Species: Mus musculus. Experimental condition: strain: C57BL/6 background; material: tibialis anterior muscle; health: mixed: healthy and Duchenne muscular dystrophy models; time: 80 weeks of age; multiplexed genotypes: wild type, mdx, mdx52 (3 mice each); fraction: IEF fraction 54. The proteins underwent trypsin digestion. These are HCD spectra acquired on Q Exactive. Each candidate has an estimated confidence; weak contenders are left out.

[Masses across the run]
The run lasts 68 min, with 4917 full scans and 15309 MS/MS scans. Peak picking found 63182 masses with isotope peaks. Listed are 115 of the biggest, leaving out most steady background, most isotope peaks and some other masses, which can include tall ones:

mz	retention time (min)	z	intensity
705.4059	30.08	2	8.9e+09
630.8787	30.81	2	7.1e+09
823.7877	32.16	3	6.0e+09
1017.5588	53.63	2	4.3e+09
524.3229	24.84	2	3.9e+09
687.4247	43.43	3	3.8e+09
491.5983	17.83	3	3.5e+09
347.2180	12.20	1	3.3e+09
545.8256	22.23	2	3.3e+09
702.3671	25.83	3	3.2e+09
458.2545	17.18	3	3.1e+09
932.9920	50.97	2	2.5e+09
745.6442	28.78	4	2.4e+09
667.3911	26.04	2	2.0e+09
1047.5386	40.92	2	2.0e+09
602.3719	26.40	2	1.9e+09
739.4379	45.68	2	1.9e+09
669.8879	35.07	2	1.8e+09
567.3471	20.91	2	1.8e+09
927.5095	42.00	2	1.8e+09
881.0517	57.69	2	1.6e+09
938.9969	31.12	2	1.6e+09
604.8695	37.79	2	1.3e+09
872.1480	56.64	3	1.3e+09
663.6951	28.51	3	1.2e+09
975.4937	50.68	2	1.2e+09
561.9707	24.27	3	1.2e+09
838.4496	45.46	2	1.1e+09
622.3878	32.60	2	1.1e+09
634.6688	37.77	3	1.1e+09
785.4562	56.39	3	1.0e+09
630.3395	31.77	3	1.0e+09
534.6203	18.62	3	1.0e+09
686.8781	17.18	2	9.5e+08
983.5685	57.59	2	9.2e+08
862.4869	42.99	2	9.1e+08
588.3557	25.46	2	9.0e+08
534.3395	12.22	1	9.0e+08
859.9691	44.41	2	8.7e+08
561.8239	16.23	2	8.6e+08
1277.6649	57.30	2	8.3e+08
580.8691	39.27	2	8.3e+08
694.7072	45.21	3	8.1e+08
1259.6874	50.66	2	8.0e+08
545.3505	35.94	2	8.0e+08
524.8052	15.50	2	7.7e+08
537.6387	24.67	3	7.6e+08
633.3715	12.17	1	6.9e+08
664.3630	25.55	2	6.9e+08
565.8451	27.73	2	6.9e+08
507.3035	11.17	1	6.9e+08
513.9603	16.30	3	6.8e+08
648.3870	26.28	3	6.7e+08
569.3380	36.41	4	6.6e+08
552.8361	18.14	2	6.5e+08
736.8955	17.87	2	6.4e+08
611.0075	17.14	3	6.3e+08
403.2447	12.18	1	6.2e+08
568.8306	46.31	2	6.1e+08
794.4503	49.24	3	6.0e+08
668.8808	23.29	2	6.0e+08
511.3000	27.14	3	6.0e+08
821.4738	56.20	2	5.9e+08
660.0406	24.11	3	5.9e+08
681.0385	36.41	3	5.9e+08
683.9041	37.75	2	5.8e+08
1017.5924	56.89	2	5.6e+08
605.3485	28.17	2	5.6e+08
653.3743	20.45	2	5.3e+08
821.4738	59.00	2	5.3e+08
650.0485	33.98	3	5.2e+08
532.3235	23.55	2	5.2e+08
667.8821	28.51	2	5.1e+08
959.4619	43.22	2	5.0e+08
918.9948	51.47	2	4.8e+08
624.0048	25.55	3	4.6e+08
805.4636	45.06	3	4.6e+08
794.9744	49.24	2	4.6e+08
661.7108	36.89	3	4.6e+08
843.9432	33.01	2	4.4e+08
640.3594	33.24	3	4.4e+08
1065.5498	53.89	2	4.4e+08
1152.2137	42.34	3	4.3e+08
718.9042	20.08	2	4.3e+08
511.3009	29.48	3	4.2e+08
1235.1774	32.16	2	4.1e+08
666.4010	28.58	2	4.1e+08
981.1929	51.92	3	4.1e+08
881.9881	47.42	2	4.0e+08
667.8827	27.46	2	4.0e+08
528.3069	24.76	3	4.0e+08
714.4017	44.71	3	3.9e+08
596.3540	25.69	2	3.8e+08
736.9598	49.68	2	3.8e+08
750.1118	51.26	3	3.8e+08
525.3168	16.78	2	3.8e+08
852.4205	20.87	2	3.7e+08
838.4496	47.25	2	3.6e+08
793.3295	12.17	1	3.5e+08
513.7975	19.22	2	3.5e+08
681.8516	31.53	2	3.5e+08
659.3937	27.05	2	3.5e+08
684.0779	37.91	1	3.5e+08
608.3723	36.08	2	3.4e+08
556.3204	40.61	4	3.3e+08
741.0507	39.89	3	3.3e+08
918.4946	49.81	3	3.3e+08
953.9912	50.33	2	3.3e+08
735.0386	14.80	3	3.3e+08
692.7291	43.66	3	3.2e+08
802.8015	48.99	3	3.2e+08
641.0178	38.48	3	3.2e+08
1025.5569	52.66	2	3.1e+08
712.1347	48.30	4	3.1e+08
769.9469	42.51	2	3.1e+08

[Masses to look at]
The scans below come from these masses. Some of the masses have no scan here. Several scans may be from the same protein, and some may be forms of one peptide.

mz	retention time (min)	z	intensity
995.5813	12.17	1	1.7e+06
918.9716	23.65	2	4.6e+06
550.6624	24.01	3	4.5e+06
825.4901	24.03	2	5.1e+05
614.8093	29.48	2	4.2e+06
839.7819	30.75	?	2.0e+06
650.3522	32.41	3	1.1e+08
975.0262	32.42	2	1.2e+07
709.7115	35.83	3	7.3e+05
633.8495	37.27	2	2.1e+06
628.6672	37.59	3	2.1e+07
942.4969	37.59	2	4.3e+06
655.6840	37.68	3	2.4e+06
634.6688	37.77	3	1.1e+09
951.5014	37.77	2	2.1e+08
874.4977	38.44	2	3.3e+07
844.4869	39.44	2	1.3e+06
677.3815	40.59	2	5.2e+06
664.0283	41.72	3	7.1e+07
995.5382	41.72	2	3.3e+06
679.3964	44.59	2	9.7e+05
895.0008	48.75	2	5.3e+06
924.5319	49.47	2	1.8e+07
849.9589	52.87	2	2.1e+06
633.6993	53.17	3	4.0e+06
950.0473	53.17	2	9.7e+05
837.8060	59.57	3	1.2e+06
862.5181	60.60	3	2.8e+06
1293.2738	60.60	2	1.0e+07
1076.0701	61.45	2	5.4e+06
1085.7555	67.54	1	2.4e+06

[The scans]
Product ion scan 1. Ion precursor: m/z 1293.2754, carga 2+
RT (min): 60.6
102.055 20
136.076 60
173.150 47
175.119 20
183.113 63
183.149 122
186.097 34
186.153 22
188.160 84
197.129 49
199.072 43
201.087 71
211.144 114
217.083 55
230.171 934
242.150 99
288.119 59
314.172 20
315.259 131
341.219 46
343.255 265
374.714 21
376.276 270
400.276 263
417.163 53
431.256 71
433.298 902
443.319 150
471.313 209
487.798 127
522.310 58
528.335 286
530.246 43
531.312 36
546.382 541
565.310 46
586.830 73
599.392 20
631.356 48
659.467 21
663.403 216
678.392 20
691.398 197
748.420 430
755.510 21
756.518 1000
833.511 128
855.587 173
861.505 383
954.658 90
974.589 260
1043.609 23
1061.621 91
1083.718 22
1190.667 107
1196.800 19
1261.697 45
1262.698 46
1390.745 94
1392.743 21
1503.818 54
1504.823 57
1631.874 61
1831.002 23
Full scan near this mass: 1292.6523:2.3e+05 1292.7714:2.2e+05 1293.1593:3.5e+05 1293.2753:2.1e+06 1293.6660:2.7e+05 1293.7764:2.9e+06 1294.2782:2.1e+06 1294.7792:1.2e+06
Marked peaks: 376.276 -> y1, 433.298 -> y2, 546.382 -> y3, 659.467 -> y4, 756.518 -> y5, 855.587 -> y6, 954.658 -> y7, 343.255 -> b1, 400.276 -> b2, 471.313 -> b3, 528.335 -> b4, 691.398 -> b5, 748.420 -> b6, 861.505 -> b7, 974.589 -> b8, 1061.621 -> b9, 1190.667 -> b10, 1261.697 -> b11, 1390.745 -> b12, 1503.818 -> b13, 1631.874 -> b14, 1043.609 -> b9-H2O, 315.259 -> a1, 443.319 -> a3, 663.403 -> a5, 833.511 -> a7, 183.149 -> int(PI-CO), 197.129 -> int(VP), 199.072 -> int(SE-H2O), 201.087 -> int(EA), 211.144 -> int(PI), 217.083 -> int(SE), 242.150 -> int(LQ), 288.119 -> int(SEA), 314.172 -> int(AEL), 341.219 -> int(LQV), 417.163 -> int(SEAE), 102.055 -> imm(E), 136.076 -> imm(Y), 230.171 -> cleaved tag, 1262.698 -> b11 iso1, 1504.823 -> b13 iso1
Candidate: (+229.16)-LGAGYGLLSEAELQVVPIIGK(+229.16) (99%)

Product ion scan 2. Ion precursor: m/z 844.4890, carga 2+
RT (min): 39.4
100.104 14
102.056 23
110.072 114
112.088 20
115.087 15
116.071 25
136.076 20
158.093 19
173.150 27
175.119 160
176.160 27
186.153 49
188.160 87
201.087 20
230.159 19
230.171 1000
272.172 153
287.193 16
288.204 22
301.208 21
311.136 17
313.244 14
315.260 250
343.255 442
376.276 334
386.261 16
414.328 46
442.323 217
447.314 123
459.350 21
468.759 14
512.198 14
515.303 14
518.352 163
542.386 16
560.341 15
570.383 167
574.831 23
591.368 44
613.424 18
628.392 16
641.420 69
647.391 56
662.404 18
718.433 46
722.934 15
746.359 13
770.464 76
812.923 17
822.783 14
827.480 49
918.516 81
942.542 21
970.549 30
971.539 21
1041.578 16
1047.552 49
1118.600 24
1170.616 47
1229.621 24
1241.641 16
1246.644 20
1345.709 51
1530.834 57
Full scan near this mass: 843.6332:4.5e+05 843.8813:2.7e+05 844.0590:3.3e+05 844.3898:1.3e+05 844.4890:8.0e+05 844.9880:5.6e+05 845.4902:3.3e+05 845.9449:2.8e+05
Marked peaks: 376.276 -> y1, 447.314 -> y2, 518.352 -> y3, 647.391 -> y4, 718.433 -> y5, 918.516 -> y7, 1047.552 -> y8, 1118.600 -> y9, 1246.644 -> y10, 1345.709 -> y11, 343.255 -> b1, 442.323 -> b2, 570.383 -> b3, 641.420 -> b4, 770.464 -> b5, 827.480 -> b6, 970.549 -> b7, 1041.578 -> b8, 1170.616 -> b9, 1229.621 -> y10-NH3, 315.260 -> a1, 414.328 -> a2, 542.386 -> a3, 613.424 -> a4, 942.542 -> a7, 201.087 -> int(AE), 102.056 -> imm(E), 230.171 -> cleaved tag
Candidate: (+229.16)-IVQAEGE(+14.02)AEAAK(+229.16) (90%)

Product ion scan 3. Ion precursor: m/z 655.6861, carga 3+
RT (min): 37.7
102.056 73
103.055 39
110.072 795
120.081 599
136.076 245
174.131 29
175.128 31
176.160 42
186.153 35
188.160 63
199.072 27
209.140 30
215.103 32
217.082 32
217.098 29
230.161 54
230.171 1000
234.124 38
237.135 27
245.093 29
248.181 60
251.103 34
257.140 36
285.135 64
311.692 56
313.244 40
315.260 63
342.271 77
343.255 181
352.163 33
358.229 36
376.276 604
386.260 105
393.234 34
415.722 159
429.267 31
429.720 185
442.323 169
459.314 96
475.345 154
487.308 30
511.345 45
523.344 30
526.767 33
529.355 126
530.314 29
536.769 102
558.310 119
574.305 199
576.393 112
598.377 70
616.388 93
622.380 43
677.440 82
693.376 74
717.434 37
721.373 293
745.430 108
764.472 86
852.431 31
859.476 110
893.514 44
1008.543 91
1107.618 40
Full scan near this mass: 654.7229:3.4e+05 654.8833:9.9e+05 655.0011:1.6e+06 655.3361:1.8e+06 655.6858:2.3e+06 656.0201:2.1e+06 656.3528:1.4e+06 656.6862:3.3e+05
Marked peaks: nothing assigned
Candidate: none found

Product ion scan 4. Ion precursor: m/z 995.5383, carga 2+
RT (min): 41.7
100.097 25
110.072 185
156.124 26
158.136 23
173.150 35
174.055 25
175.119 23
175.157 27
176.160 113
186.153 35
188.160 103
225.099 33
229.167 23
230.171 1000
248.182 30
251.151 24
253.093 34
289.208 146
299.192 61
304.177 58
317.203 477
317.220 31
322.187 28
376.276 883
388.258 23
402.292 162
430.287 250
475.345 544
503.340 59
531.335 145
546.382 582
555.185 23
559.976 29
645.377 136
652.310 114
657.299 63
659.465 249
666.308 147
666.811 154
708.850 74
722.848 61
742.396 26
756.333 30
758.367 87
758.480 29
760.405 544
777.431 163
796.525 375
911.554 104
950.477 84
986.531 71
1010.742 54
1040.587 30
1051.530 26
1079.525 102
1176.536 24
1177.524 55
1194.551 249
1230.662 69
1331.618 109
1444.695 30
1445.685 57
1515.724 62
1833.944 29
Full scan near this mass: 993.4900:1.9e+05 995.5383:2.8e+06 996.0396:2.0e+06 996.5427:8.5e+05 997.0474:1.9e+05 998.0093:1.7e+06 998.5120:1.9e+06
Marked peaks: 376.276 -> y1, 475.345 -> y2, 546.382 -> y3, 659.465 -> y4, 796.525 -> y5, 911.554 -> y6, 1040.587 -> y7, 1230.662 -> y8, 317.203 -> b1, 430.287 -> b2, 531.335 -> b3, 645.377 -> b4, 760.405 -> b5, 950.477 -> b6, 1079.525 -> b7, 1194.551 -> b8, 1331.618 -> b9, 666.308 -> b9²⁺, 1444.695 -> b10, 722.848 -> b10²⁺, 1515.724 -> b11, 758.367 -> b11²⁺, 742.396 -> b5-H2O, 1176.536 -> b8-H2O, 1177.524 -> b8-NH3, 657.299 -> b9-H2O²⁺, 289.208 -> a1, 402.292 -> a2, 503.340 -> a3, 1051.530 -> a7, 986.531 -> parent-H2O²⁺, 225.099 -> int(DH-CO), 251.151 -> int(HL), 253.093 -> int(DH), 322.187 -> int(HLA), 110.072 -> imm(H), 230.171 -> cleaved tag, 666.811 -> b9²⁺ iso1
Candidate: (+229.16)-SLTNDW(+3.99)EDHLAVK(+229.16) (90%)

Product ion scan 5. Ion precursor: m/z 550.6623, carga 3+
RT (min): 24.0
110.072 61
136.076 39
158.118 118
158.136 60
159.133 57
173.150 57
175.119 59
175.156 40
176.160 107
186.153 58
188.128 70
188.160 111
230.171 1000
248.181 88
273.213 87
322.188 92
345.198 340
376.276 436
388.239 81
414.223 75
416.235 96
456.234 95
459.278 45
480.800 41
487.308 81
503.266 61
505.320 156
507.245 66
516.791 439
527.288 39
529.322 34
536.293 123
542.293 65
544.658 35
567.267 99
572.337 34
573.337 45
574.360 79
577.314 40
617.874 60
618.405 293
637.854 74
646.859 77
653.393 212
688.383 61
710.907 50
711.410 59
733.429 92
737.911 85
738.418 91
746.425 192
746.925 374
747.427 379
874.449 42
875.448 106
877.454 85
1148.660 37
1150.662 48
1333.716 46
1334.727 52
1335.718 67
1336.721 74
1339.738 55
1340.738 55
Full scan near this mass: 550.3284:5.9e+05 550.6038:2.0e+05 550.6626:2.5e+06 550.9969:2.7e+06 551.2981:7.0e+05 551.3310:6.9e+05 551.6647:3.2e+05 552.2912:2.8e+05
Marked peaks: 376.276 -> y1, 505.320 -> y2, 618.405 -> y3, 733.429 -> y4, 574.360 -> y6²⁺, 617.874 -> y7²⁺, 653.393 -> y8²⁺, 345.198 -> b1, 416.235 -> b2, 503.266 -> b3, 459.278 -> b5²⁺, 516.791 -> b6²⁺, 573.337 -> b7²⁺, 637.854 -> b8²⁺, 487.308 -> y2-H2O, 388.239 -> a2, 544.658 -> parent-H2O³⁺, 230.171 -> cleaved tag
Candidate: (+229.16)-DASGK(+229.16)DIEK(+229.16) (99%)

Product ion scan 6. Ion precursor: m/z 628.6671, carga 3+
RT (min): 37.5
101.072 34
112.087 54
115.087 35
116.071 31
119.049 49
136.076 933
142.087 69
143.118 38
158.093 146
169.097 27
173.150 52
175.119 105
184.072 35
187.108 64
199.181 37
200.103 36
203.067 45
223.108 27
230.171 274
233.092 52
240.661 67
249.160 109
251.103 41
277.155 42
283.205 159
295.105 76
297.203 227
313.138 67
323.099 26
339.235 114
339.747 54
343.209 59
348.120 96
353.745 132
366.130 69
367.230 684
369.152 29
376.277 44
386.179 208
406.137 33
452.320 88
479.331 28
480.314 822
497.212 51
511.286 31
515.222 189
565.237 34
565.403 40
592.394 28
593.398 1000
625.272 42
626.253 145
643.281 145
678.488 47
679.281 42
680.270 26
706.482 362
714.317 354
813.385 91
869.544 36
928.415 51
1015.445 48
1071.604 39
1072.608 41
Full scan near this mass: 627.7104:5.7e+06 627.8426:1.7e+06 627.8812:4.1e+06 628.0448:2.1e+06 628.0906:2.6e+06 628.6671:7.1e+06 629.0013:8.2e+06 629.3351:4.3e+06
Marked peaks: 175.119 -> y1, 386.179 -> y4, 515.222 -> y5, 643.281 -> y6, 714.317 -> y7, 813.385 -> y8, 928.415 -> y9, 1015.445 -> y10, 367.230 -> b1, 480.314 -> b2, 240.661 -> b2²⁺, 593.398 -> b3, 297.203 -> b3²⁺, 706.482 -> b4, 353.745 -> b4²⁺, 869.544 -> b5, 1071.604 -> b7, 158.093 -> y1-NH3, 369.152 -> y4-NH3, 497.212 -> y5-H2O, 625.272 -> y6-H2O, 626.253 -> y6-NH3, 313.138 -> y6-H2O²⁺, 339.235 -> a1, 452.320 -> a2, 565.403 -> a3, 678.488 -> a4, 200.103 -> int(AQ), 203.067 -> int(SD), 223.108 -> int(YS-CO), 233.092 -> int(YS-H2O), 249.160 -> int(IY-CO), 251.103 -> int(YS), 277.155 -> int(IY), 348.120 -> int(YSD-H2O), 366.130 -> int(YSD), 101.072 -> imm(Q), 112.087 -> imm(R-NH3), 136.076 -> imm(Y), 230.171 -> cleaved tag, 1072.608 -> b7 iso1
Candidate: (+229.16)-HILIYSDVAQED(-18.01)GGR (85%)

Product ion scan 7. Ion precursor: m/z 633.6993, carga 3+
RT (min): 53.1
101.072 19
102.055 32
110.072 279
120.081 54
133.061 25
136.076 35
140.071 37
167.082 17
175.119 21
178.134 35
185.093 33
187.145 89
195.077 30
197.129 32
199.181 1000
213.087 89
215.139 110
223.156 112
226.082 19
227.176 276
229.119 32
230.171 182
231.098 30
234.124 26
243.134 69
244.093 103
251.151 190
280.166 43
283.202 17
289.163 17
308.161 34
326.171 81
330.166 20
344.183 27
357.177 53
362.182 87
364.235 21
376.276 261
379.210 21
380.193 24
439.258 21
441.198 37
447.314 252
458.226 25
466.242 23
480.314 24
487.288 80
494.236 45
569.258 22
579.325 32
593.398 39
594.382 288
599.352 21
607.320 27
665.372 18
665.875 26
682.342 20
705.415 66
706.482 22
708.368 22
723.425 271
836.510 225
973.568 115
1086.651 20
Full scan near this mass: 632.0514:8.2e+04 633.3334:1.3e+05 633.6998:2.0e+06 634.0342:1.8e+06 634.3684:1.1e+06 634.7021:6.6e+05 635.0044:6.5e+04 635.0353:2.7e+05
Marked peaks: 376.276 -> y1, 447.314 -> y2, 594.382 -> y3, 723.425 -> y4, 836.510 -> y5, 973.568 -> y6, 487.288 -> y6²⁺, 1086.651 -> y7, 665.372 -> y9²⁺, 227.176 -> b2, 705.415 -> y4-H2O, 599.352 -> y8-NH3²⁺, 439.258 -> b4-H2O, 199.181 -> a2, 187.145 -> int(TI-CO), 197.129 -> int(TI-H2O), 213.087 -> int(ET-H2O), 215.139 -> int(TI), 223.156 -> int(LH-CO), 229.119 -> int(ID), 231.098 -> int(ET), 243.134 -> int(LE), 244.093 -> int(DQ), 251.151 -> int(LH), 326.171 -> int(LET-H2O), 330.166 -> int(TID), 344.183 -> int(LET), 357.177 -> int(IDQ), 362.182 -> int(HLE-H2O), 364.235 -> int(LHL), 379.210 -> int(QLH), 380.193 -> int(HLE), 458.226 -> int(TIDQ), 494.236 -> int(DQLH), 101.072 -> imm(Q), 102.055 -> imm(E), 110.072 -> imm(H), 120.081 -> imm(F), 230.171 -> cleaved tag, 665.875 -> y9²⁺ iso1
Candidate: LLETIDQLHLEFAK(+229.16) (99%)

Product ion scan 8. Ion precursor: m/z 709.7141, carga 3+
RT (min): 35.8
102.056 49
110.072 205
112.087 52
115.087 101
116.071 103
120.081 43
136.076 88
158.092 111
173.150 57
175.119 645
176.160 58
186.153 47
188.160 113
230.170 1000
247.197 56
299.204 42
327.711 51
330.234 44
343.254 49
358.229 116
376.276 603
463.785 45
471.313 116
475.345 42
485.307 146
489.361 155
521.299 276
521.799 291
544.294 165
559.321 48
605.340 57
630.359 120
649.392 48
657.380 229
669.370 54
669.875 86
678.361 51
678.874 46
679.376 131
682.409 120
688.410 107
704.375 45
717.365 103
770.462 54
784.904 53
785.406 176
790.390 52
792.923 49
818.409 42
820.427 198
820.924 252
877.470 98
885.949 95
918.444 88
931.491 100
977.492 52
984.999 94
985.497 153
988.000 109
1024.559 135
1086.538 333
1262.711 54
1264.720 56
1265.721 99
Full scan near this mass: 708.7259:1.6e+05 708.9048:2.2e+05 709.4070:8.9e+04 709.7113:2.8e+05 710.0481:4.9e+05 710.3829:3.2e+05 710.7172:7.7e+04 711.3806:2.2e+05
Marked peaks: 175.119 -> y1, 559.321 -> y5, 630.359 -> y6, 790.390 -> y7, 918.444 -> y8, 1086.538 -> y10, 358.229 -> b1, 544.294 -> b3, 657.380 -> b4, 770.462 -> b5, 463.785 -> b6²⁺, 521.299 -> b7²⁺, 605.340 -> b9²⁺, 669.370 -> b10²⁺, 784.904 -> b12²⁺, 820.427 -> b13²⁺, 158.092 -> y1-NH3, 1024.559 -> b7-NH3, 330.234 -> a1, 102.056 -> imm(E), 112.087 -> imm(R-NH3), 230.170 -> cleaved tag, 521.799 -> b7²⁺ iso1, 669.875 -> b10²⁺ iso1, 820.924 -> b13²⁺ iso1
Candidate: (+229.16)-QGELLRDPAQC(+57.02)AAIAER (99%)

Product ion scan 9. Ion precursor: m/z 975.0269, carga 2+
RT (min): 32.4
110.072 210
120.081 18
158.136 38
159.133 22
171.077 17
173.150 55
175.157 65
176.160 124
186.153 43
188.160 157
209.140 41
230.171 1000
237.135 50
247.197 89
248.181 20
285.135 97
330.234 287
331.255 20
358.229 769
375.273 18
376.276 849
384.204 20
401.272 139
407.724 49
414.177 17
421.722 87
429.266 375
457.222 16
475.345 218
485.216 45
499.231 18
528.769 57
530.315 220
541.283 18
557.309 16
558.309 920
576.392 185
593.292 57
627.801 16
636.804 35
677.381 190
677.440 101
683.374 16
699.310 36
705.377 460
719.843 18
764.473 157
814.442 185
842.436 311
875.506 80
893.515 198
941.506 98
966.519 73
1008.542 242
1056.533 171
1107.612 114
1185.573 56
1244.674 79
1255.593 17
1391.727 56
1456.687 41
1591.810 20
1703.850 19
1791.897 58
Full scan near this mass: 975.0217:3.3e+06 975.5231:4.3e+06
Marked peaks: 376.276 -> y1, 475.345 -> y2, 576.392 -> y3, 677.440 -> y4, 764.473 -> y5, 893.515 -> y6, 1008.542 -> y7, 1107.612 -> y8, 1244.674 -> y9, 1391.727 -> y10, 1591.810 -> y12, 358.229 -> b1, 429.266 -> b2, 558.309 -> b3, 705.377 -> b4, 842.436 -> b5, 941.506 -> b6, 1056.533 -> b7, 528.769 -> b7²⁺, 1185.573 -> b8, 593.292 -> b8²⁺, 636.804 -> b9²⁺, 875.506 -> y6-H2O, 541.283 -> b3-NH3, 627.801 -> b9-H2O²⁺, 1456.687 -> b11-H2O, 330.234 -> a1, 401.272 -> a2, 530.315 -> a3, 677.381 -> a4, 814.442 -> a5, 966.519 -> parent-NH3²⁺, 209.140 -> int(HV-CO), 237.135 -> int(HV), 285.135 -> int(FH), 384.204 -> int(FHV), 414.177 -> int(EFH), 485.216 -> int(AEFH), 499.231 -> int(FHVD), 110.072 -> imm(H), 120.081 -> imm(F), 230.171 -> cleaved tag
Candidate: (+229.16)-QAEFHVDESTTVK(+229.16) (99%)

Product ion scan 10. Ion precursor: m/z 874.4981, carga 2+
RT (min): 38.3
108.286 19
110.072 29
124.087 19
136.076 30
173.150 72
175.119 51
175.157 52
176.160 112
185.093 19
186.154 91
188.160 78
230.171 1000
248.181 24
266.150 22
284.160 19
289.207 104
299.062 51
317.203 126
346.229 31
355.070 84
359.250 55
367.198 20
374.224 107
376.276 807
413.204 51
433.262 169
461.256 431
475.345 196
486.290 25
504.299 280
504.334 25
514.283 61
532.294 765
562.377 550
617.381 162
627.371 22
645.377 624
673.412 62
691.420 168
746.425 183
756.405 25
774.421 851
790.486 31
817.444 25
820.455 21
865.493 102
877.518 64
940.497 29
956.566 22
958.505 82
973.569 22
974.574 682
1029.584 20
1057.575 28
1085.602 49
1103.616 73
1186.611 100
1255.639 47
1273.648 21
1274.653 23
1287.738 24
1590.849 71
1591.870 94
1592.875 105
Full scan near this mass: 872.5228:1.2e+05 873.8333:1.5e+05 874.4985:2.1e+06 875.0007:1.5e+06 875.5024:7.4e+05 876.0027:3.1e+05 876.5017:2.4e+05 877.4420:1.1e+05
Marked peaks: 376.276 -> y1, 475.345 -> y2, 562.377 -> y3, 691.420 -> y4, 790.486 -> y5, 877.518 -> y6, 974.574 -> y7, 1103.616 -> y8, 1287.738 -> y10, 317.203 -> b1, 374.224 -> b2, 461.256 -> b3, 532.294 -> b4, 645.377 -> b5, 774.421 -> b6, 958.505 -> b8, 1057.575 -> b9, 1186.611 -> b10, 1273.648 -> b11, 359.250 -> y1-NH3, 673.412 -> y4-H2O, 956.566 -> y7-H2O, 1085.602 -> y8-H2O, 514.283 -> b4-H2O, 627.371 -> b5-H2O, 756.405 -> b6-H2O, 940.497 -> b8-H2O, 1255.639 -> b11-H2O, 289.207 -> a1, 346.229 -> a2, 433.262 -> a3, 504.299 -> a4, 617.381 -> a5, 746.425 -> a6, 1029.584 -> a9, 865.493 -> parent-H2O²⁺, 185.093 -> int(PS), 266.150 -> int(PSV-H2O), 284.160 -> int(PSV), 413.204 -> int(EPSV), 230.171 -> cleaved tag, 1274.653 -> b11 iso1
Candidate: (+229.16)-SGSALEPSVESVK(+229.16) (99%)

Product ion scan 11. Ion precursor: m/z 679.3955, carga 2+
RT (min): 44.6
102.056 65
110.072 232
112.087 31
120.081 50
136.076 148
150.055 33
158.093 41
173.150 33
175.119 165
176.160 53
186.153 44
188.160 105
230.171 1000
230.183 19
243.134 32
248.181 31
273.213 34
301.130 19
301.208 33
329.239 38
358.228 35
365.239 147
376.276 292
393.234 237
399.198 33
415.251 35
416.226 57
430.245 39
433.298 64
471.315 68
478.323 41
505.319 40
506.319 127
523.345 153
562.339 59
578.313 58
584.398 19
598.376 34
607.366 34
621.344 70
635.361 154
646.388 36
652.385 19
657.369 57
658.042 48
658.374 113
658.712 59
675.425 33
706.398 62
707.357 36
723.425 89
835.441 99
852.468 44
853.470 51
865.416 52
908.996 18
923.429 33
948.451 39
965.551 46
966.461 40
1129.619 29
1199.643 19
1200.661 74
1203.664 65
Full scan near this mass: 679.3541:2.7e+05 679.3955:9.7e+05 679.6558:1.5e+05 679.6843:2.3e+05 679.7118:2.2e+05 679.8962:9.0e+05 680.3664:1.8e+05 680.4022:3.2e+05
Marked peaks: 376.276 -> y1, 523.345 -> y2, 652.385 -> y3, 723.425 -> y4, 852.468 -> y5, 965.551 -> y6, 393.234 -> b1, 506.319 -> b2, 635.361 -> b3, 706.398 -> b4, 835.441 -> b5, 365.239 -> a1, 478.323 -> a2, 607.366 -> a3, 102.056 -> imm(E), 120.081 -> imm(F), 136.076 -> imm(Y), 230.171 -> cleaved tag
Candidate: (+229.16)-YLEAEFK(+229.16) (99%)

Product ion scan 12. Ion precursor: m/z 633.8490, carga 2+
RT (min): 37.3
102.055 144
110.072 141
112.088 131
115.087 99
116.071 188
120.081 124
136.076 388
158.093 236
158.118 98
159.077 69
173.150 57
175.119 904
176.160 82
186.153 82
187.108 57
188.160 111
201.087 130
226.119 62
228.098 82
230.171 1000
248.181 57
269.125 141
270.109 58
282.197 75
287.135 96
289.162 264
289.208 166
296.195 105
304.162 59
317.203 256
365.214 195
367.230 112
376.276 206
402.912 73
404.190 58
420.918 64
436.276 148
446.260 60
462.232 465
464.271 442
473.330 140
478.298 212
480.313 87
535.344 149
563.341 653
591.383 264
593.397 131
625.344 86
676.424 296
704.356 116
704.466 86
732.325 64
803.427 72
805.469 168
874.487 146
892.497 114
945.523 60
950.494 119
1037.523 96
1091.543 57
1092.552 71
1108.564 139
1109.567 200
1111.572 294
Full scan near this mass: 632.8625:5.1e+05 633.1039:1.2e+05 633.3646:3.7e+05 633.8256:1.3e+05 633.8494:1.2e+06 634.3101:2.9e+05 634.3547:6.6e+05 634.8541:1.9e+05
Marked peaks: 175.119 -> y1, 304.162 -> y2, 462.232 -> y4, 704.356 -> y6, 803.427 -> y7, 950.494 -> y8, 317.203 -> b1, 464.271 -> b2, 563.341 -> b3, 676.424 -> b4, 805.469 -> b5, 892.497 -> b6, 158.093 -> y1-NH3, 287.135 -> y2-NH3, 446.260 -> b2-H2O, 874.487 -> b6-H2O, 945.523 -> b7-H2O, 289.208 -> a1, 436.276 -> a2, 535.344 -> a3, 159.077 -> int(SA), 201.087 -> int(AE), 102.055 -> imm(E), 112.088 -> imm(R-NH3), 120.081 -> imm(F), 230.171 -> cleaved tag
Candidate: (+229.16)-SFVIESAER (99%)

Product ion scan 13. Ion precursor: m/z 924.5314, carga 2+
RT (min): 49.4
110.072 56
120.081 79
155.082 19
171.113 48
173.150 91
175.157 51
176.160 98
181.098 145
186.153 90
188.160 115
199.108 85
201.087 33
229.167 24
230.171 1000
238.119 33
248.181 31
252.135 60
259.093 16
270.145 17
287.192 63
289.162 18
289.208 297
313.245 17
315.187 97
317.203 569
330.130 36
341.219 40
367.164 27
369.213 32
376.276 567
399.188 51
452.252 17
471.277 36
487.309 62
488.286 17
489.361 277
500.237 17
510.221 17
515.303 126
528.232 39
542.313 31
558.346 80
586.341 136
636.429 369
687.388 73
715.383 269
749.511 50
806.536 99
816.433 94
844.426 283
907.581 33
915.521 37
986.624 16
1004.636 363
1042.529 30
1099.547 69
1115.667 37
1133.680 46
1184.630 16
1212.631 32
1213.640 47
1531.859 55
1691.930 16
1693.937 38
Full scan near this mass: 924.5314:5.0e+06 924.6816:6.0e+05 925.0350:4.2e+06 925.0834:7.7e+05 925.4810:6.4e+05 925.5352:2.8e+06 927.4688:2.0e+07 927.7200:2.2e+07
Marked peaks: 376.276 -> y1, 489.361 -> y2, 636.429 -> y3, 749.511 -> y4, 806.536 -> y5, 907.581 -> y6, 1004.636 -> y7, 1133.680 -> y8, 1531.859 -> y12, 317.203 -> b1, 515.303 -> b3, 586.341 -> b4, 715.383 -> b5, 844.426 -> b6, 1042.529 -> b8, 1099.547 -> b9, 1212.631 -> b10, 986.624 -> y7-H2O, 1115.667 -> y8-H2O, 289.208 -> a1, 487.309 -> a3, 558.346 -> a4, 687.388 -> a5, 816.433 -> a6, 1184.630 -> a10, 915.521 -> parent-H2O²⁺, 171.113 -> int(GI), 181.098 -> int(PT-H2O), 199.108 -> int(PT), 201.087 -> int(AE), 252.135 -> int(PTA-H2O), 259.093 -> int(EE), 270.145 -> int(PTA), 330.130 -> int(AEE), 369.213 -> int(PTGI), 399.188 -> int(PTAE), 528.232 -> int(PTAEE), 120.081 -> imm(F), 230.171 -> cleaved tag, 1213.640 -> b10 iso1
Candidate: (+229.16)-SPTAEEPTGIFLK(+229.16) (99%)

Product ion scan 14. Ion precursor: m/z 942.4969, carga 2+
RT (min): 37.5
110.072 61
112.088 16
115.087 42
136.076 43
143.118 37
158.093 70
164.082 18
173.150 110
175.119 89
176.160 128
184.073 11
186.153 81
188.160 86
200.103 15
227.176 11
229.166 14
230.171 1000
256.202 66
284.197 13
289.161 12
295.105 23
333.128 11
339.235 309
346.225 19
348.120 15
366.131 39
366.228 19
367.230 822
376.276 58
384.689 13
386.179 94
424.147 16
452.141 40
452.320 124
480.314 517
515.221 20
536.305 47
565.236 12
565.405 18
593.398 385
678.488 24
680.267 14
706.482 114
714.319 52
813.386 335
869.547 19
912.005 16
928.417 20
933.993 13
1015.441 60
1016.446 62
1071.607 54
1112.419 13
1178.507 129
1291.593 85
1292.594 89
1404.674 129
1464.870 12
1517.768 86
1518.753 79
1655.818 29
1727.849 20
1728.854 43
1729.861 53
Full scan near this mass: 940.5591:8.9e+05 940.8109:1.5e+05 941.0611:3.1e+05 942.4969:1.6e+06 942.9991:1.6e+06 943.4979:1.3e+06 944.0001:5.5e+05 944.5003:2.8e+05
Same neutral mass as scan 6, at another charge and at about the same time. Shared peaks include that scan's b7, y1, y4, y5, y7, y8, y9 and y10.
Marked peaks: 175.119 -> y1, 289.161 -> y3, 386.179 -> y4, 515.221 -> y5, 714.319 -> y7, 813.386 -> y8, 928.417 -> y9, 1015.441 -> y10, 1178.507 -> y11, 1291.593 -> y12, 1404.674 -> y13, 1517.768 -> y14, 367.230 -> b1, 480.314 -> b2, 593.398 -> b3, 706.482 -> b4, 869.547 -> b5, 1071.607 -> b7, 536.305 -> b7²⁺, 158.093 -> y1-NH3, 339.235 -> a1, 452.320 -> a2, 565.405 -> a3, 678.488 -> a4, 200.103 -> int(AQ), 227.176 -> int(IL), 348.120 -> int(YSD-H2O), 366.131 -> int(YSD), 110.072 -> imm(H), 112.088 -> imm(R-NH3), 136.076 -> imm(Y), 230.171 -> cleaved tag, 1016.446 -> y10 iso1, 1292.594 -> y12 iso1
Candidate: (+229.16)-HILIYSDVAQED(-18.01)GGR (90%)

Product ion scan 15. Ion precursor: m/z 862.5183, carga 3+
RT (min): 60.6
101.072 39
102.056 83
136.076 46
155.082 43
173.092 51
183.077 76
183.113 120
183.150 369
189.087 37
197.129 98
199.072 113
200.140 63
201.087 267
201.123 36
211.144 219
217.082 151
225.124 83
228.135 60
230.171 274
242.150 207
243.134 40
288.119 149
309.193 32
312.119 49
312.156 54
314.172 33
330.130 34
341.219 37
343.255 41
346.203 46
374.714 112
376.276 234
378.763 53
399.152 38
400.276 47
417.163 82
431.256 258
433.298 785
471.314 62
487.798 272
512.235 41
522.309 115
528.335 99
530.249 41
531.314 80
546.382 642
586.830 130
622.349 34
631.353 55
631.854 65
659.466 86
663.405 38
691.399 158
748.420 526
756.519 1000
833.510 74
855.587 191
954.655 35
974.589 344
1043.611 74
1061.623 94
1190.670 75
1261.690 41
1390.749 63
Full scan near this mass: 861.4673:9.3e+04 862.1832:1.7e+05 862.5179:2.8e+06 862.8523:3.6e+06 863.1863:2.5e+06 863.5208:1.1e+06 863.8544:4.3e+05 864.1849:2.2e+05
Same neutral mass as scan 1, at another charge and at about the same time. Shared peaks include scan 1's b12, y1, y2, y3, y4, y5, y6 and y7.
Marked peaks: 376.276 -> y1, 433.298 -> y2, 546.382 -> y3, 659.466 -> y4, 756.519 -> y5, 378.763 -> y5²⁺, 855.587 -> y6, 954.655 -> y7, 343.255 -> b1, 400.276 -> b2, 471.314 -> b3, 528.335 -> b4, 691.399 -> b5, 748.420 -> b6, 974.589 -> b8, 1061.623 -> b9, 1190.670 -> b10, 1261.690 -> b11, 1390.749 -> b12, 1043.611 -> b9-H2O, 663.405 -> a5, 173.092 -> int(EA-CO), 183.077 -> int(EA-H2O), 183.113 -> int(LS-H2O), 183.150 -> int(PI-CO), 189.087 -> int(SE-CO), 197.129 -> int(VP), 199.072 -> int(SE-H2O), 200.140 -> int(QV-CO), 201.087 -> int(EA), 201.123 -> int(LS), 211.144 -> int(PI), 217.082 -> int(SE), 225.124 -> int(EL-H2O), 228.135 -> int(QV), 242.150 -> int(LQ), 243.134 -> int(EL), 288.119 -> int(SEA), 312.119 -> int(EAE-H2O), 314.172 -> int(AEL), 330.130 -> int(EAE), 341.219 -> int(LQV), 417.163 -> int(SEAE), 101.072 -> imm(Q), 102.056 -> imm(E), 136.076 -> imm(Y), 230.171 -> cleaved tag
Candidate: (+229.16)-LGAGYGLLSEAELQVVPIIGK(+229.16) (99%)

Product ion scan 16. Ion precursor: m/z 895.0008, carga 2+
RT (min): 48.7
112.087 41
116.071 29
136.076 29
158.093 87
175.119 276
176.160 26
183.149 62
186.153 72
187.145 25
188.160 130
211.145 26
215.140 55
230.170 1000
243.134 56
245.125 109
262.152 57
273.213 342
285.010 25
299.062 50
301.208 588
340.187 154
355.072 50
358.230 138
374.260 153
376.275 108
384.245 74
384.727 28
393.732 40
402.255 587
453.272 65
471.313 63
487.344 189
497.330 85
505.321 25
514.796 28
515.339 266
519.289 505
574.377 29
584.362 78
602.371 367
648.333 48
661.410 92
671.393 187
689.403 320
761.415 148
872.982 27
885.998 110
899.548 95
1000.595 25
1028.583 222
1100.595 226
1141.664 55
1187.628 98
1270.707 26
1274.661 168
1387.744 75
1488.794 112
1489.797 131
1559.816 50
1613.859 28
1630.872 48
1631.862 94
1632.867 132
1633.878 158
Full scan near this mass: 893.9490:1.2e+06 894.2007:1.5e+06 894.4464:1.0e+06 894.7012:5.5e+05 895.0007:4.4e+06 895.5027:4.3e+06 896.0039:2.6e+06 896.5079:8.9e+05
Marked peaks: 175.119 -> y1, 262.152 -> y2, 519.289 -> y5, 648.333 -> y6, 761.415 -> y7, 1100.595 -> y10, 1187.628 -> y11, 1274.661 -> y12, 1387.744 -> y13, 1488.794 -> y14, 301.208 -> b1, 402.255 -> b2, 515.339 -> b3, 602.371 -> b4, 689.403 -> b5, 899.548 -> b7, 1028.583 -> b8, 1141.664 -> b9, 1270.707 -> b10, 158.093 -> y1-NH3, 245.125 -> y2-NH3, 384.245 -> b2-H2O, 497.330 -> b3-H2O, 584.362 -> b4-H2O, 671.393 -> b5-H2O, 273.213 -> a1, 374.260 -> a2, 487.344 -> a3, 574.377 -> a4, 661.410 -> a5, 1000.595 -> a8, 885.998 -> parent-H2O²⁺, 183.149 -> int(PL-CO), 187.145 -> int(TI-CO), 211.145 -> int(PL), 215.140 -> int(TI), 243.134 -> int(LE), 340.187 -> int(PLE), 453.272 -> int(PLEL), 112.087 -> imm(R-NH3), 230.170 -> cleaved tag, 1489.797 -> y14 iso1
Candidate: (+229.16)-ATISSPLELEGTVSR (99%)

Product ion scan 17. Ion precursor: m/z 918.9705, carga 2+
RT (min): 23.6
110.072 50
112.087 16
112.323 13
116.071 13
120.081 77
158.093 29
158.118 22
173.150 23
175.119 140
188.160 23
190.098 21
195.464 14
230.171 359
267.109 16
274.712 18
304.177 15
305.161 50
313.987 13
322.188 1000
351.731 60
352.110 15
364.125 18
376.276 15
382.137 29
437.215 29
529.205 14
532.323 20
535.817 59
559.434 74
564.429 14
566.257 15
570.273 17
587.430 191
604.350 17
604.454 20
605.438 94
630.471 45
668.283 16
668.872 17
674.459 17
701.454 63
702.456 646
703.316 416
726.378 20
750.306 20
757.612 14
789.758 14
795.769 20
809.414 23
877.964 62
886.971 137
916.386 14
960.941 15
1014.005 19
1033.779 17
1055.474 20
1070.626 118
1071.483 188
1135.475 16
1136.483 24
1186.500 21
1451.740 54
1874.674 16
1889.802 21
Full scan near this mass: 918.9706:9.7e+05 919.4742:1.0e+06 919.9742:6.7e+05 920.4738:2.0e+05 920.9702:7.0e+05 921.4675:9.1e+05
Marked peaks: 175.119 -> y1, 322.188 -> y2, 437.215 -> y3, 566.257 -> y4, 703.316 -> y5, 1135.475 -> y9, 587.430 -> b1, 702.456 -> b2, 158.093 -> y1-NH3, 304.177 -> y2-H2O, 305.161 -> y2-NH3, 1071.483 -> y9-CH4SO, 1070.626 -> b6-CH4SO, 559.434 -> a1, 674.459 -> a2, 886.971 -> parent-CH4SO²⁺, 267.109 -> int(HE), 364.125 -> int(DHE-H2O), 382.137 -> int(DHE), 529.205 -> int(HEDF), 110.072 -> imm(H), 112.087 -> imm(R-NH3), 120.081 -> imm(F), 230.171 -> cleaved tag
Candidate: (+229.16)-K(+229.16)N(+0.98)GLM(+15.99)DHEDFR (90%)

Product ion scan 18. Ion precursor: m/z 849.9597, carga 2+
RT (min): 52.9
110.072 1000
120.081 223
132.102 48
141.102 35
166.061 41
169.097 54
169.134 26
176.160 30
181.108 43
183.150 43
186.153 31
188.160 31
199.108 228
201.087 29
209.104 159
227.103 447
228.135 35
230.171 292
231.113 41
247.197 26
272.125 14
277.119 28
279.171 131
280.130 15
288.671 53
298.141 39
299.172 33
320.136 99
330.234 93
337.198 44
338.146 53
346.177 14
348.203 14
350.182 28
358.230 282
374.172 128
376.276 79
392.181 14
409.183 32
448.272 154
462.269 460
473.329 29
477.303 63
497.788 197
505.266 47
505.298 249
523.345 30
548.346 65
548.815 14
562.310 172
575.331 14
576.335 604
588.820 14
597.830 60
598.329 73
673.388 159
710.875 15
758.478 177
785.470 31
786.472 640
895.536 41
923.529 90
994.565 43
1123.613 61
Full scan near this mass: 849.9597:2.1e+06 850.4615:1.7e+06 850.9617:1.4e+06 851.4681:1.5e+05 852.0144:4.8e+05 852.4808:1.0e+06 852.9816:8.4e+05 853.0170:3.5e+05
Marked peaks: 132.102 -> y1, 279.171 -> y2, 505.266 -> y4, 358.230 -> b1, 505.298 -> b2, 576.335 -> b3, 673.388 -> b4, 786.472 -> b5, 923.529 -> b6, 462.269 -> b6²⁺, 994.565 -> b7, 497.788 -> b7²⁺, 1123.613 -> b8, 562.310 -> b8²⁺, 597.830 -> b9²⁺, 710.875 -> b11²⁺, 588.820 -> b9-H2O²⁺, 330.234 -> a1, 477.303 -> a2, 548.346 -> a3, 758.478 -> a5, 895.536 -> a6, 141.102 -> int(AP-CO), 169.097 -> int(AP), 181.108 -> int(HA-CO), 199.108 -> int(PE-CO), 201.087 -> int(AE), 209.104 -> int(HA), 227.103 -> int(PE), 272.125 -> int(AEA), 277.119 -> int(EF), 280.130 -> int(EAP-H2O), 298.141 -> int(EAP), 320.136 -> int(HAE-H2O), 338.146 -> int(HAE), 348.203 -> int(PIH), 374.172 -> int(PEF), 409.183 -> int(HAEA), 110.072 -> imm(H), 120.081 -> imm(F), 230.171 -> cleaved tag, 598.329 -> b9²⁺ iso1
Candidate: (+229.16)-QFAPIHAEAPEFI (99%)

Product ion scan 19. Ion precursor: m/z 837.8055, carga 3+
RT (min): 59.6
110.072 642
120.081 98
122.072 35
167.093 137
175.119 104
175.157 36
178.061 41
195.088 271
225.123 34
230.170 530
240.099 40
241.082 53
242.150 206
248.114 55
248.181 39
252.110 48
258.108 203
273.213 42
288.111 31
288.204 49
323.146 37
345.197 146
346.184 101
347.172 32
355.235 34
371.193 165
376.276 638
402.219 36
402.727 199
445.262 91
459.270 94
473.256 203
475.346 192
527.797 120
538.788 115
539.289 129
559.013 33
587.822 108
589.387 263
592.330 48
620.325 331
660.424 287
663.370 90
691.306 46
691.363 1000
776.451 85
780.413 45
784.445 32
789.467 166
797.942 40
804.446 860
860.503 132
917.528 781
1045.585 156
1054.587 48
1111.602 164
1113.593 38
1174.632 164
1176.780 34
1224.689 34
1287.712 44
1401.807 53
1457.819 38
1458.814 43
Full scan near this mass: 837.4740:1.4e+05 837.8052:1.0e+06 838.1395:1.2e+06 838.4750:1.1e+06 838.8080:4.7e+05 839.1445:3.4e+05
Marked peaks: 376.276 -> y1, 475.346 -> y2, 589.387 -> y3, 660.424 -> y4, 789.467 -> y5, 860.503 -> y6, 459.270 -> y7²⁺, 1054.587 -> y8, 527.797 -> y8²⁺, 1111.602 -> y9, 1224.689 -> y10, 345.197 -> b1, 402.219 -> b2, 473.256 -> b3, 620.325 -> b4, 691.363 -> b5, 804.446 -> b6, 917.528 -> b7, 1045.585 -> b8, 1174.632 -> b9, 1287.712 -> b10, 1457.819 -> b12, 797.942 -> b13²⁺, 445.262 -> a3, 592.330 -> a4, 663.370 -> a5, 776.451 -> a6, 167.093 -> int(GH-CO), 195.088 -> int(GH), 240.099 -> int(QE-H2O), 242.150 -> int(LQ), 252.110 -> int(GHG), 258.108 -> int(QE), 323.146 -> int(GHGA), 347.172 -> int(GAFA), 355.235 -> int(ILQ), 371.193 -> int(LQE), 110.072 -> imm(H), 120.081 -> imm(F), 230.170 -> cleaved tag, 1458.814 -> b12 iso1
Candidate: (+229.16)-DGAFAILQELLGHGAEANVK(+229.16) (99%)

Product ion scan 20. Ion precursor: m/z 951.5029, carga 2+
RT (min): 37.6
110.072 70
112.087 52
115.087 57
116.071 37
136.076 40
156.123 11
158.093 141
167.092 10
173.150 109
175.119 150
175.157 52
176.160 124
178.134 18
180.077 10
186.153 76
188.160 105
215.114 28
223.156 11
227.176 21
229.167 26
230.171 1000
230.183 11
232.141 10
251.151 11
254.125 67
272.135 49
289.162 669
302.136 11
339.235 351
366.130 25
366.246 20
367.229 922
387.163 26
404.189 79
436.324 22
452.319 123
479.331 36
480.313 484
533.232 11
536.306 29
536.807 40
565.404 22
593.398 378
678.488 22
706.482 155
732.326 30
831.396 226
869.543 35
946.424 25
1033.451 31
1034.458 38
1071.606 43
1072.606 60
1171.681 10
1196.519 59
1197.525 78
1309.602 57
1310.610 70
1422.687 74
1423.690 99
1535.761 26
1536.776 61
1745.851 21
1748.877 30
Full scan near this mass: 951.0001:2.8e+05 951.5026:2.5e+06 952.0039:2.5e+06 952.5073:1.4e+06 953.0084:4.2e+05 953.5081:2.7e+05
Compared with scan 6, the neutral mass is about 18.01 Da heavier. Recurring here: scan 6's b1, b2, b3, b4, b5, b7 and y1. Moved by the same mass: scan 6's y4 to 404.189, y5 to 533.232, y7 to 732.326, y8 to 831.396, y9 to 946.424.
Marked peaks: 175.119 -> y1, 232.141 -> y2, 289.162 -> y3, 404.189 -> y4, 533.232 -> y5, 732.326 -> y7, 831.396 -> y8, 946.424 -> y9, 1033.451 -> y10, 1196.519 -> y11, 1309.602 -> y12, 1422.687 -> y13, 1535.761 -> y14, 367.229 -> b1, 480.313 -> b2, 593.398 -> b3, 706.482 -> b4, 869.543 -> b5, 1071.606 -> b7, 536.306 -> b7²⁺, 158.093 -> y1-NH3, 215.114 -> y2-NH3, 272.135 -> y3-NH3, 387.163 -> y4-NH3, 339.235 -> a1, 452.319 -> a2, 565.404 -> a3, 678.488 -> a4, 227.176 -> int(IL), 302.136 -> int(SDV), 366.130 -> int(YSD), 110.072 -> imm(H), 112.087 -> imm(R-NH3), 136.076 -> imm(Y), 230.171 -> cleaved tag, 1034.458 -> y10 iso1, 1197.525 -> y11 iso1, 1310.610 -> y12 iso1, 1423.690 -> y13 iso1
Candidate: (+229.16)-HILIYSDVAQEDGGR (99%)

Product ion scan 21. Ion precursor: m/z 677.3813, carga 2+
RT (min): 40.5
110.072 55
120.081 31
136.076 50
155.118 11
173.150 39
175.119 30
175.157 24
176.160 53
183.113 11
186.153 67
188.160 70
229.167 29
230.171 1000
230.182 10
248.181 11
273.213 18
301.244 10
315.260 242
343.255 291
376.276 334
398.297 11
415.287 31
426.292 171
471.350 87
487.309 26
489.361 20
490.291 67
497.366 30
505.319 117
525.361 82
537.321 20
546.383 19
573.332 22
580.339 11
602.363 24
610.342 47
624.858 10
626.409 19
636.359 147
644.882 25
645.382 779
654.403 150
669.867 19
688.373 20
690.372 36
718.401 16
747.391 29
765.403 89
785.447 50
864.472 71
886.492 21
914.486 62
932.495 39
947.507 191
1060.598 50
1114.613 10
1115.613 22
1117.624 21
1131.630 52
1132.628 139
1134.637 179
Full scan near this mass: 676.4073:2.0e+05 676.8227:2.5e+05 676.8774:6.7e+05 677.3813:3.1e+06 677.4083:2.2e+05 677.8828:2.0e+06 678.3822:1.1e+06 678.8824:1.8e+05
Marked peaks: 376.276 -> y1, 505.319 -> y2, 636.359 -> y3, 765.403 -> y4, 864.472 -> y5, 343.255 -> b1, 490.291 -> b2, 718.401 -> b4, 487.309 -> y2-H2O, 747.391 -> y4-H2O, 947.507 -> y6-CH4SO, 426.292 -> b2-CH4SO, 525.361 -> b3-CH4SO, 654.403 -> b4-CH4SO, 785.447 -> b5-CH4SO, 914.486 -> b6-CH4SO, 315.260 -> a1, 645.382 -> parent-CH4SO²⁺, 230.171 -> cleaved tag
Candidate: (+229.16)-LM(+15.99)VEMEK(+229.16) (99%)

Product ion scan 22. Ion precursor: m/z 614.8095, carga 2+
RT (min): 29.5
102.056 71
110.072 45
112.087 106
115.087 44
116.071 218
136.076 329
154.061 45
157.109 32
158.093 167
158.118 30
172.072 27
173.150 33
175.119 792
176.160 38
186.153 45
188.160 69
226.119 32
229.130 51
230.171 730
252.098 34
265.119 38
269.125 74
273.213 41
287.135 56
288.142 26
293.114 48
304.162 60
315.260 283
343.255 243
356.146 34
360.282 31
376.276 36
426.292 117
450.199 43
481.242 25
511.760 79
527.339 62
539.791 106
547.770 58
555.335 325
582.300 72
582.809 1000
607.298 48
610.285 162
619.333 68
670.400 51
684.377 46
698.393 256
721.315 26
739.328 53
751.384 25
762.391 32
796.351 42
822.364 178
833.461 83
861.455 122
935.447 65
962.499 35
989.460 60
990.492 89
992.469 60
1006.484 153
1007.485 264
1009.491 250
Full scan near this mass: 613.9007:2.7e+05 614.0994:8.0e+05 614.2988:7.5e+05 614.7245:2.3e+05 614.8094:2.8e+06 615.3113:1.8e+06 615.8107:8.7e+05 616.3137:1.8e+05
Marked peaks: 175.119 -> y1, 304.162 -> y2, 610.285 -> y4, 739.328 -> y5, 343.255 -> b1, 619.333 -> b3, 762.391 -> b4, 157.109 -> y1-H2O, 158.093 -> y1-NH3, 287.135 -> y2-NH3, 450.199 -> y3-NH3, 721.315 -> y5-H2O, 822.364 -> y6-CH4SO, 426.292 -> b2-CH4SO, 555.335 -> b3-CH4SO, 698.393 -> b4-CH4SO, 861.455 -> b5-CH4SO, 315.260 -> a1, 582.809 -> parent-CH4SO²⁺, 102.056 -> imm(E), 112.087 -> imm(R-NH3), 136.076 -> imm(Y), 230.171 -> cleaved tag
Candidate: (+229.16)-LM(+15.99)EE(+14.02)YER (90%)

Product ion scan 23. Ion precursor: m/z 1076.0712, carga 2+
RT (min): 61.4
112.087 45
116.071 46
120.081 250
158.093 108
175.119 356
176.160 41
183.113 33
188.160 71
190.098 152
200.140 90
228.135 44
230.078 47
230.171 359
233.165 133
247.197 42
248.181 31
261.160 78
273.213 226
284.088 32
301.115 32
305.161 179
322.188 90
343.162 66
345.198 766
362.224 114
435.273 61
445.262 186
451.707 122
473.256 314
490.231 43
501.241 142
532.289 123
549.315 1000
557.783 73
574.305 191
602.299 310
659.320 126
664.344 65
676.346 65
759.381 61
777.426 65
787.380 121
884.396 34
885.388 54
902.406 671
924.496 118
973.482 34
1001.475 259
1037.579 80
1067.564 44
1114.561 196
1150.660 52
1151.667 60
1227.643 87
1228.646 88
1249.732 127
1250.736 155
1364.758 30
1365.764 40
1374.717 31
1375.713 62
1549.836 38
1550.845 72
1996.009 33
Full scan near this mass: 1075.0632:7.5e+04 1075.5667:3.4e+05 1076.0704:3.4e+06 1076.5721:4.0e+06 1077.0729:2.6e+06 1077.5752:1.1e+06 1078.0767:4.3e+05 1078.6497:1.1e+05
Marked peaks: 175.119 -> y1, 322.188 -> y2, 435.273 -> y3, 549.315 -> y4, 664.344 -> y5, 777.426 -> y6, 924.496 -> y7, 1037.579 -> y8, 1150.660 -> y9, 1249.732 -> y10, 1364.758 -> y11, 1549.836 -> y13, 345.198 -> b1, 473.256 -> b2, 602.299 -> b3, 659.320 -> b4, 787.380 -> b5, 902.406 -> b6, 1001.475 -> b7, 1114.561 -> b8, 1227.643 -> b9, 1374.717 -> b10, 158.093 -> y1-NH3, 305.161 -> y2-NH3, 532.289 -> y4-NH3, 884.396 -> b6-H2O, 885.388 -> b6-NH3, 445.262 -> a2, 574.305 -> a3, 759.381 -> a5, 973.482 -> a7, 1067.564 -> parent-NH3²⁺, 200.140 -> int(NI-CO), 228.135 -> int(NI), 230.078 -> int(DN), 233.165 -> int(LF-CO), 261.160 -> int(LF), 301.115 -> int(GQD), 343.162 -> int(QDV), 490.231 -> int(FIDN), 112.087 -> imm(R-NH3), 120.081 -> imm(F), 230.171 -> cleaved tag, 1151.667 -> y9 iso1, 1228.646 -> b9 iso1, 1250.736 -> y10 iso1, 1365.764 -> y11 iso1
Candidate: (+229.16)-DQEGQDVLLFIDNIFR (99%)

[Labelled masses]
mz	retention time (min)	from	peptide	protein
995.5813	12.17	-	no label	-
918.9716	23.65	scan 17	(+229.16)-K(+229.16)N(+0.98)GLM(+15.99)DHEDFR	Actn2
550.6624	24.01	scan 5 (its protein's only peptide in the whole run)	(+229.16)-DASGK(+229.16)DIEK(+229.16)	Trappc8 (rests on one peptide)
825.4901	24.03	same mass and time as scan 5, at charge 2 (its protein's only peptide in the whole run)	(+229.16)-DASGK(+229.16)DIEK(+229.16)	Trappc8 (rests on one peptide)
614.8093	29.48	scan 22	(+229.16)-LM(+15.99)EE(+14.02)YER	Actn2
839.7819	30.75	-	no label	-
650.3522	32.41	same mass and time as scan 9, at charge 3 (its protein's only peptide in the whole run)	(+229.16)-QAEFHVDESTTVK(+229.16)	Serpina1e (rests on one peptide)
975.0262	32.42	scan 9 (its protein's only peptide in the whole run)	(+229.16)-QAEFHVDESTTVK(+229.16)	Serpina1e (rests on one peptide)
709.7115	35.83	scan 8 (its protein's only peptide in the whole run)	(+229.16)-QGELLRDPAQC(+57.02)AAIAER	Nudcd1 (rests on one peptide)
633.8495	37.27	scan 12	(+229.16)-SFVIESAER	Mybpc2
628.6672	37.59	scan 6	(+229.16)-HILIYSDVAQED(-18.01)GGR	Mybpc2
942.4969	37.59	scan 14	(+229.16)-HILIYSDVAQED(-18.01)GGR	Mybpc2
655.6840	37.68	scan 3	no label	-
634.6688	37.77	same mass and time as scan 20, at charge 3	(+229.16)-HILIYSDVAQEDGGR	Mybpc2
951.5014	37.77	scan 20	(+229.16)-HILIYSDVAQEDGGR	Mybpc2
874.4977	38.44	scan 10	(+229.16)-SGSALEPSVESVK(+229.16)	Ppm1b
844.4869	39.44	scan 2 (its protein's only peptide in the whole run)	(+229.16)-IVQAEGE(+14.02)AEAAK(+229.16)	Phb2 (rests on one peptide)
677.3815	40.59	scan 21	(+229.16)-LM(+15.99)VEMEK(+229.16)	Ckm
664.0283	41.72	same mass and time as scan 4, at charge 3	(+229.16)-SLTNDW(+3.99)EDHLAVK(+229.16)	Hsp90ab1
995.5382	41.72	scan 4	(+229.16)-SLTNDW(+3.99)EDHLAVK(+229.16)	Hsp90ab1
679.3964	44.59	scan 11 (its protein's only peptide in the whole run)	(+229.16)-YLEAEFK(+229.16)	Smg5 (rests on one peptide)
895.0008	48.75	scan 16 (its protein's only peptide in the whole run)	(+229.16)-ATISSPLELEGTVSR	Borcs6 (rests on one peptide)
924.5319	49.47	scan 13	(+229.16)-SPTAEEPTGIFLK(+229.16)	Mybpc2
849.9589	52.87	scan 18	(+229.16)-QFAPIHAEAPEFI	Atp5f1b
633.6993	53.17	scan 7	LLETIDQLHLEFAK(+229.16)	Actn2
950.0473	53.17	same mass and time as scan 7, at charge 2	LLETIDQLHLEFAK(+229.16)	Actn2
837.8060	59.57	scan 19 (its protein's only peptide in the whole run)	(+229.16)-DGAFAILQELLGHGAEANVK(+229.16)	Asb12 (rests on one peptide)
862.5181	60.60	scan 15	(+229.16)-LGAGYGLLSEAELQVVPIIGK(+229.16)	Trip10
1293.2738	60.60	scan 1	(+229.16)-LGAGYGLLSEAELQVVPIIGK(+229.16)	Trip10
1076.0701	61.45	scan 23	(+229.16)-DQEGQDVLLFIDNIFR	Atp5f1b
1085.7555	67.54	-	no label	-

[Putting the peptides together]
- Scans 6, 12, 13, 14 and 20: 3 peptides of Myosin-binding protein C, fast-type (Mybpc2, Q5XKE0). These scans cover residues 40-52, 399-413 and 597-605 of its 1136 residues.
- Scans 7, 17 and 22: 3 peptides of Alpha-actinin-2 (Actn2, Q9JI91). These scans cover residues 282-288, 510-523 and 769-779 of its 894 residues.
- Scans 18 and 23: 2 peptides of ATP synthase F(1) complex catalytic subunit beta, mitochondrial (Atp5f1b, P56480). These scans cover residues 162-174 and 295-310 of its 529 residues.